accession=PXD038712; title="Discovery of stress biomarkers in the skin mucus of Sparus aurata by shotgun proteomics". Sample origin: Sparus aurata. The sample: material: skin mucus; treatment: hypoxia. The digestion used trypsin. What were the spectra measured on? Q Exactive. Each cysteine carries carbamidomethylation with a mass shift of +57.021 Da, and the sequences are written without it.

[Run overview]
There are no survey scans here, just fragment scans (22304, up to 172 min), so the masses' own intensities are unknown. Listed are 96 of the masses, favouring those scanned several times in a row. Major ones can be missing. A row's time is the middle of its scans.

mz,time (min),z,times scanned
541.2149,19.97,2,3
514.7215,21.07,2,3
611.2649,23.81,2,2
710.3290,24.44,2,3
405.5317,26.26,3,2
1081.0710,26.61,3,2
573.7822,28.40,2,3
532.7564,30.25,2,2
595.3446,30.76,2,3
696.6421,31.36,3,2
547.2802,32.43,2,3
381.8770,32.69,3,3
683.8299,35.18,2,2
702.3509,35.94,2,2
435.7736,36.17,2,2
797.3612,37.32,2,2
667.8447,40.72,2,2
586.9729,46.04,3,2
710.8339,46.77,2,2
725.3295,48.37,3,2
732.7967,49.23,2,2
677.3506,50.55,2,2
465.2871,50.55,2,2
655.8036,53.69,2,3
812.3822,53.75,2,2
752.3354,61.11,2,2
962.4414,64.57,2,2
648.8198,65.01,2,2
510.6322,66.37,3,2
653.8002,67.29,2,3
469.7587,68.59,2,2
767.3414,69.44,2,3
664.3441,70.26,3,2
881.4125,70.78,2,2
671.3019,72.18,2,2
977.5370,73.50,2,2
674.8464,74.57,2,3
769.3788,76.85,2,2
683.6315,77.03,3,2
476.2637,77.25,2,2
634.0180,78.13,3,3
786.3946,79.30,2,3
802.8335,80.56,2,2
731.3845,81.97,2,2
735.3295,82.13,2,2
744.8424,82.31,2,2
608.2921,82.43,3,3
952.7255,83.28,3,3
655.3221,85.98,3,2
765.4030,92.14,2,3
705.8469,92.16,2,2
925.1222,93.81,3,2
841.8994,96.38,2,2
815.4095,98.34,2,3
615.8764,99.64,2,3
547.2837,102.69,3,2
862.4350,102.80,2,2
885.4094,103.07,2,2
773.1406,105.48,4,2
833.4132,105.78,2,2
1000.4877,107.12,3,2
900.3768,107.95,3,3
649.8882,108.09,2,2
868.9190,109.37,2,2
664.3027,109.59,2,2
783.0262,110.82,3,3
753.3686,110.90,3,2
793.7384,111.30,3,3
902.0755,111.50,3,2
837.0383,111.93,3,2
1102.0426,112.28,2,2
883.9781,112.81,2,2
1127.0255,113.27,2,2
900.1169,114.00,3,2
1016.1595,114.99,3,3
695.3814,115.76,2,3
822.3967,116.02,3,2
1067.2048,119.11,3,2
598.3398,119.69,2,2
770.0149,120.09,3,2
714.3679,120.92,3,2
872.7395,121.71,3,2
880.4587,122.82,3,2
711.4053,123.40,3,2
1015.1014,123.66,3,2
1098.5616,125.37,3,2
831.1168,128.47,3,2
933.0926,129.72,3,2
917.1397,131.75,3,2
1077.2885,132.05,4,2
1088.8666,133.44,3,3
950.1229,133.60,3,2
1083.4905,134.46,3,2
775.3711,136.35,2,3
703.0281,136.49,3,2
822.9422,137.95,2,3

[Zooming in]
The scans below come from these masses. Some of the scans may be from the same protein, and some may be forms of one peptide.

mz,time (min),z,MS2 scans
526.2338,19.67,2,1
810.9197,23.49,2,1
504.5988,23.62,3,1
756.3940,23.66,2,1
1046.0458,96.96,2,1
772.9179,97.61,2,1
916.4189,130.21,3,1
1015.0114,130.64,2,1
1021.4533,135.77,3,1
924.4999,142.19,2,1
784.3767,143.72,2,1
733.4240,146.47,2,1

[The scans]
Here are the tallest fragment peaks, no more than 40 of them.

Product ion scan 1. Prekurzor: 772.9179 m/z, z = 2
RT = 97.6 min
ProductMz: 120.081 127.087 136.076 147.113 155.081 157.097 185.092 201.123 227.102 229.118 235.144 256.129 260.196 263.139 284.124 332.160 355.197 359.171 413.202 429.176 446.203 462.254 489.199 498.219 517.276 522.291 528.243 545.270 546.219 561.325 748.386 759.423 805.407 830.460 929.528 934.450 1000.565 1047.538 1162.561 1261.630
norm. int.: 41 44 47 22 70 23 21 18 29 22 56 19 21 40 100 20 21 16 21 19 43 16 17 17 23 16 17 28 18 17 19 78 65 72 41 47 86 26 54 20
Assignment: SPFNVAVAPTVDLSK - 99%
Protein: Filamin A (flna, A0A671TL89)
Fragment annotation: 1000.57 is y10; 759.42 is y7; 830.46 is y8; 446.20 is b4; 120.08 is immonium F; 929.53 is y9; 545.27 is b5; 517.28 is a5; 157.10 is a2; 147.11 is y1; 413.20 is int(PTVD); 185.09 is b2; 332.16 is b3; 429.18 is b4-NH3; 528.24 is b5-NH3; 561.33 is y5; 359.17 is int(PFN); 462.25 is y4
Apparently also in the isolation window: GPEVDIEGPEFDIK, 2+, precursor 772.88. Ions: 155.08 is b2; 260.20 is y2; 284.12 is b3; 498.22 is b5; 522.29 is y4; 748.39 is y6; 805.41 is y7; 934.45 is y8; 1047.54 is y9; 1162.56 is y10; 1261.63 is y11

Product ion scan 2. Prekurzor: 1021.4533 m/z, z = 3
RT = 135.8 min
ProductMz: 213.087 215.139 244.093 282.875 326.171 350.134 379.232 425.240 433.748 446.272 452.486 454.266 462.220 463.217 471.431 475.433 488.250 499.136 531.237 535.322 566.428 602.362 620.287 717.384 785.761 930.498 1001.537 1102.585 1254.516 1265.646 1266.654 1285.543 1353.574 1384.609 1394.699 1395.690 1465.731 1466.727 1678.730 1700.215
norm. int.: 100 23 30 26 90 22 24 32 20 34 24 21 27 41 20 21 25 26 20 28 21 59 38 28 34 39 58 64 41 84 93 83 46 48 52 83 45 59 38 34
Assignment: APIATVEEEDDDVPDLVENFDEASKDEA - 90%
Protein: Transcription factor BTF3 (BTF3, A0A671VZR6)
Fragment annotation: 326.17 is int(PDL); 1285.54 is b12; 1384.61 is b13; 1353.57 is y12; 1254.52 is y11; 1678.73 is y15; 620.29 is y6; 425.24 is int(VPDL); 535.32 is b6-H2O; 462.22 is y4; 454.27 is b5; 531.24 is y5-H2O

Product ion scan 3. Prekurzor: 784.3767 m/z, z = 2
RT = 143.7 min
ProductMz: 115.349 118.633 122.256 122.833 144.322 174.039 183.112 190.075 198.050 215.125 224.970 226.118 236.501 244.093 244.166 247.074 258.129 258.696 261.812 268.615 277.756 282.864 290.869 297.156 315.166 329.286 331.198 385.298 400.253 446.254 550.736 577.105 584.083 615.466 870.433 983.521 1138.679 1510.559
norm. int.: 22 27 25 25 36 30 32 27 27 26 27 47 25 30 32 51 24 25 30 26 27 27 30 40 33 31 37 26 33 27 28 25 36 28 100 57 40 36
Assignment: (-17.03)-QVMDQITSGFFSPK - 90%
Protein: Alpha-1,4 glucan phosphorylase (PYGL, A0A671WEA0)
Fragment annotation: 870.43 is y8; 983.52 is y9; 331.20 is y3; 183.11 is a2; 244.17 is y2

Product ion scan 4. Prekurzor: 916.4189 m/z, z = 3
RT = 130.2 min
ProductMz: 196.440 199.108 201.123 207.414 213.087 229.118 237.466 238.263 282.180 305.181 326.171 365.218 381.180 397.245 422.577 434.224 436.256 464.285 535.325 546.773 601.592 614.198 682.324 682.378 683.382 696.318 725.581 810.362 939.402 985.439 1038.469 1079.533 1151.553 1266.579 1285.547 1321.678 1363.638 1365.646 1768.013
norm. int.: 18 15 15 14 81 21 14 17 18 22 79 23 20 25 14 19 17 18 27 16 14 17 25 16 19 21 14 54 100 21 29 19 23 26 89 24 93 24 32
Relative to scan 2, this peptide measures about 315.10 Da lighter. Shared peaks include that scan's b12. Moved by the same mass: that scan's y6 to 305.18 (y3 here), y11 to 939.40 (y8 here), y12 to 1038.47 (y9 here), y15 to 1363.64 (y12 here).
Assignment: APIATVEEEDDDVPDLVENFDEASK - 99%
Protein: Transcription factor BTF3 (BTF3, A0A671VZR6)
Fragment annotation: 939.40 is y8; 1363.64 is y12; 1285.55 is b12; 213.09 is int(PD); 326.17 is int(PDL); 810.36 is y7; 1038.47 is y9; 535.33 is b6-H2O; 1266.58 is y11; 682.32 is y12++; 1151.55 is y10; 305.18 is y3; 229.12 is int(VE); 696.32 is y6; 434.22 is y4; 282.18 is b3; 436.26 is b5-H2O; 682.38 is b7; 201.12 is int(TV)

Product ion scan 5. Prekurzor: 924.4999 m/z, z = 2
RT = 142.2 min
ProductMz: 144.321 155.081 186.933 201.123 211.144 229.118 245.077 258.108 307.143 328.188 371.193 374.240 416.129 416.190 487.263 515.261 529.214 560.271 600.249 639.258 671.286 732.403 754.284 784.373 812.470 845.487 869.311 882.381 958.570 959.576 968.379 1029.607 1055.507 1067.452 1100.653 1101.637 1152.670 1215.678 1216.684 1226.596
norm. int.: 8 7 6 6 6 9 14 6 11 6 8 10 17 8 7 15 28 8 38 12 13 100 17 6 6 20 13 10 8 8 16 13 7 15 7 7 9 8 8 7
Assignment: LDVSAFDAAIIPGGFGVAK - 99%
Protein: Si:ch211-153b23.5 (si:ch211-153b23.5, A0A671W9C1)
Fragment annotation: 732.40 is y8; 845.49 is y9; 515.26 is int(PGGFGV); 1029.61 is y11; 374.24 is y4; 229.12 is b2; 959.58 is y10 isotope; 371.19 is int(DAAI); 1216.68 is y13 isotope; 958.57 is y10; 416.19 is int(PGGFG); 1215.68 is y13; 1100.65 is y12; 201.12 is a2; 258.11 is int(DAA); 328.19 is b3

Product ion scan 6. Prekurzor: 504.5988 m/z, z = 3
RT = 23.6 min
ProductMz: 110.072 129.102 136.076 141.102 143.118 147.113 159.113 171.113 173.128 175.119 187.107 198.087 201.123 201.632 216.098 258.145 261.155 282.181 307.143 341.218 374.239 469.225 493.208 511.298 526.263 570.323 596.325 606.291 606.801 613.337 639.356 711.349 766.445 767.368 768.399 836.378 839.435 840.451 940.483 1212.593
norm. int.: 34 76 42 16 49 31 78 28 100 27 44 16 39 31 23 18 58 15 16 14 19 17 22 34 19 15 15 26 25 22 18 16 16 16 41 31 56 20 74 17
Assignment: VSLGSQTAEQHINK - 99%
Protein: Ig-like domain-containing protein (A0A671Z0T2)
Fragment annotation: 173.13 is int(SL-CO); 159.11 is a2; 129.10 is y1-H2O; 940.48 is y8; 261.16 is y2; 839.44 is y7; 143.12 is int(LG-CO); 187.11 is b2; 768.40 is y6; 201.12 is int(SL); 511.30 is y4; 110.07 is immonium H; 147.11 is y1; 171.11 is int(LG); 606.80 is y11++; 216.10 is int(SQ); 374.24 is y3; 526.26 is y9-NH3++; 258.15 is int(SLG); 639.36 is y5; 1212.59 is y11; 198.09 is int(SQ-H2O); 282.18 is b3-H2O

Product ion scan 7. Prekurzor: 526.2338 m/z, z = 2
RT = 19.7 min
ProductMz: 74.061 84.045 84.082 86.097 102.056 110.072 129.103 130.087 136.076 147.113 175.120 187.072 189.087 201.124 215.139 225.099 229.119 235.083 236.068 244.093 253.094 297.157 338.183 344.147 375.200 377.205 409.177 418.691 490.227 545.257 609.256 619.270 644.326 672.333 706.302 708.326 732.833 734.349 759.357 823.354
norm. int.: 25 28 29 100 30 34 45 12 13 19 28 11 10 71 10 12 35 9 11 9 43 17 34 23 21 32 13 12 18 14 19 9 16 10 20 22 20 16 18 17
Assignment: VEDVAEM(+15.99)DK - 99%
Protein: Alpha-1,4 glucan phosphorylase (PYGL, A0A671WEA0)
Fragment annotation: 201.12 is a2; 129.10 is y1-H2O; 229.12 is b2; 102.06 is immonium E; 84.08 is immonium K-NH3; 84.05 is immonium E-H2O; 344.15 is b3; 708.33 is y6; 609.26 is y5; 147.11 is y1; 759.36 is y7-CH4SO; 823.35 is y7; 644.33 is y6-CH4SO; 545.26 is y5-CH4SO; 409.18 is y3; 130.09 is y1-NH3

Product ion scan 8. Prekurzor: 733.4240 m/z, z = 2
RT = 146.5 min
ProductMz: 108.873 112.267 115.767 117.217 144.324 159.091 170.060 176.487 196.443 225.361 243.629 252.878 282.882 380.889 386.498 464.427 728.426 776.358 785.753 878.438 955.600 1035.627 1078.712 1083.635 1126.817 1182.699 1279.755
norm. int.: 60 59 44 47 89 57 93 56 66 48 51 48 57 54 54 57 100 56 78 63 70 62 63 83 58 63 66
Assignment: WPVELLETLLPR - 90%
Protein: Alpha-1,4 glucan phosphorylase (PYGL, A0A671WEA0)
Fragment annotation: 728.43 is y6; 1083.64 is y9; 1279.76 is y11; 1182.70 is y10; 159.09 is immonium W

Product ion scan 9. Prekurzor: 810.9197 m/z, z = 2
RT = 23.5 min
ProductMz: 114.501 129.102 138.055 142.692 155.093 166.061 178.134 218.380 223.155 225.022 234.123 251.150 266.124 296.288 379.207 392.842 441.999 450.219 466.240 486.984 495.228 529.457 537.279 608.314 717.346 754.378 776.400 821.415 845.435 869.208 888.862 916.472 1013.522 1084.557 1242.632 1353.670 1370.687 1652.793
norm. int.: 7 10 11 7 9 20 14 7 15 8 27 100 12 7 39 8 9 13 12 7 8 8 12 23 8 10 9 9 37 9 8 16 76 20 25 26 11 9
Assignment: LHQSAAPAPNALSTDK - 99%
Protein: Filamin A (flna, A0A671TL89)
Fragment annotation: 251.15 is b2; 1013.52 is y10; 379.21 is b3; 845.44 is y8; 1353.67 is y14-NH3; 1242.63 is y13; 608.31 is b6; 1084.56 is y11; 916.47 is y9; 223.16 is a2; 450.22 is y4; 266.12 is int(HQ); 466.24 is b4; 537.28 is b5; 1370.69 is y14; 754.38 is y15++; 129.10 is y1-H2O; 776.40 is b8

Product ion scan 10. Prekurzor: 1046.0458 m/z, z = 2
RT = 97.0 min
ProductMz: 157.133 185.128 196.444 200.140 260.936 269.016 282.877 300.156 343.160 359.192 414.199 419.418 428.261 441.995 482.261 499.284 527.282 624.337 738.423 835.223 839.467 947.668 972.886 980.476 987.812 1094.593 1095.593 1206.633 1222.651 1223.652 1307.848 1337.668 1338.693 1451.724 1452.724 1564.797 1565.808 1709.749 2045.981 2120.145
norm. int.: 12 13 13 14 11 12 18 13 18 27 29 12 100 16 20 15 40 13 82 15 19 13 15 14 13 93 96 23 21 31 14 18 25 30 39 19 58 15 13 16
Assignment: ALDNILNDQPASTPNVPGVR - 99%
Protein: Kinesin-like protein (KIF5B, A0A671WMP3)
Fragment annotation: 428.26 is y4; 1095.59 is y11 isotope; 1094.59 is y11; 738.42 is y7; 527.28 is b5; 1452.72 is y14 isotope; 1451.72 is y14; 414.20 is b4; 1222.65 is y12; 1564.80 is y15; 839.47 is y8; 343.16 is int(LDN); 1337.67 is y13; 499.28 is a5; 980.48 is b9-NH3; 300.16 is b3; 185.13 is b2; 624.34 is y6-NH3; 157.13 is a2

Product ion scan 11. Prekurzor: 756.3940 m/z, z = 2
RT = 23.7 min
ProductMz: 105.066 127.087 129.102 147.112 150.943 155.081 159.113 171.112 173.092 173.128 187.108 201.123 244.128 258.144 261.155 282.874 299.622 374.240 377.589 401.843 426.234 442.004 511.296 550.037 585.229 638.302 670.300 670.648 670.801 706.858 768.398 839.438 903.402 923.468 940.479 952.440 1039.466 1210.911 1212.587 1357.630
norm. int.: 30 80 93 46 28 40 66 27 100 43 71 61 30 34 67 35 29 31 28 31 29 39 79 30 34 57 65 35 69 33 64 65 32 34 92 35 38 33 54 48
Same neutral mass as scan 6, at another charge and at about the same time. Recurring here: scan 6's y1, y2, y3, y4, y6, y7, y8 and y11.
Assignment: VSLGSQTAEQHINK - 99%
Protein: Ig-like domain-containing protein (A0A671Z0T2)
Fragment annotation: 129.10 is y1-H2O; 940.48 is y8; 511.30 is y4; 187.11 is b2; 261.16 is y2; 159.11 is a2; 839.44 is y7; 768.40 is y6; 1212.59 is y11; 147.11 is y1; 923.47 is y8-NH3; 258.14 is int(SLG); 706.86 is y13++; 374.24 is y3; 244.13 is y2-NH3; 426.23 is b5-H2O

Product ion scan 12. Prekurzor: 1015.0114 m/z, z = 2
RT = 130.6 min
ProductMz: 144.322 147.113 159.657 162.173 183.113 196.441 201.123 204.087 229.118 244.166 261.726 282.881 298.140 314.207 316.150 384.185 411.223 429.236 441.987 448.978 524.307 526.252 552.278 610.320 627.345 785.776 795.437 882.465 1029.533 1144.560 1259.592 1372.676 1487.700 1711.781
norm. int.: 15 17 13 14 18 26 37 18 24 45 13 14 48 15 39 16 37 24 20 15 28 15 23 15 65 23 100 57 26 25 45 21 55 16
Assignment: EVSLLDLDDFSPAPTNAPK - 99%
Protein: AP-3 complex subunit beta (AP3B1, A0A671V2W2)
Fragment annotation: 795.44 is y8; 627.35 is y6; 882.47 is y9; 1487.70 is y14; 298.14 is b3-H2O; 244.17 is y2; 1259.59 is y12; 316.15 is b3; 201.12 is a2; 411.22 is b4-H2O; 524.31 is b5-H2O; 1029.53 is y10; 1144.56 is y11; 229.12 is b2; 429.24 is b4; 552.28 is int(PAPTNA); 1372.68 is y13; 147.11 is y1; 384.19 is int(APTN); 610.32 is y6-NH3; 314.21 is int(SLL)

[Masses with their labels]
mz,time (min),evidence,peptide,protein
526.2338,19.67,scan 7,VEDVAEM(+15.99)DK,PYGL
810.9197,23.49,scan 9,LHQSAAPAPNALSTDK,flna
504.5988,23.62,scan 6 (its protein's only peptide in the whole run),VSLGSQTAEQHINK,Ig-like domain-containing protein (A0A671Z0T2) (rests on one peptide)
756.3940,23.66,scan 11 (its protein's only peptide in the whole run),VSLGSQTAEQHINK,Ig-like domain-containing protein (A0A671Z0T2) (rests on one peptide)
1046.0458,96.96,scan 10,ALDNILNDQPASTPNVPGVR,KIF5B
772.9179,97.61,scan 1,SPFNVAVAPTVDLSK,flna
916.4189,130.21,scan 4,APIATVEEEDDDVPDLVENFDEASK,BTF3
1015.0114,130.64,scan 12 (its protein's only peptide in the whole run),EVSLLDLDDFSPAPTNAPK,AP3B1 (rests on one peptide)
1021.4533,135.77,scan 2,APIATVEEEDDDVPDLVENFDEASKDEA,BTF3
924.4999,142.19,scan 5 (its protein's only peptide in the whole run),LDVSAFDAAIIPGGFGVAK,si:ch211-153b23.5 (rests on one peptide)
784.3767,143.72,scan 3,(-17.03)-QVMDQITSGFFSPK,PYGL
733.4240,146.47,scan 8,WPVELLETLLPR,PYGL

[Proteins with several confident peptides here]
- Scans 1 and 9: 2 peptides of Filamin A (flna, A0A671TL89). These scans cover residues 8-23 and 961-975 of its 2561 residues.
- Scans 2 and 4: 2 peptides of Transcription factor BTF3 (BTF3, A0A671VZR6). These scans cover residues 177-204 of its 205 residues.
- Scans 3, 7 and 8: 3 peptides of Alpha-1,4 glucan phosphorylase (PYGL, A0A671WEA0). These scans cover residues 386-397, 714-722 and 739-752 of its 853 residues.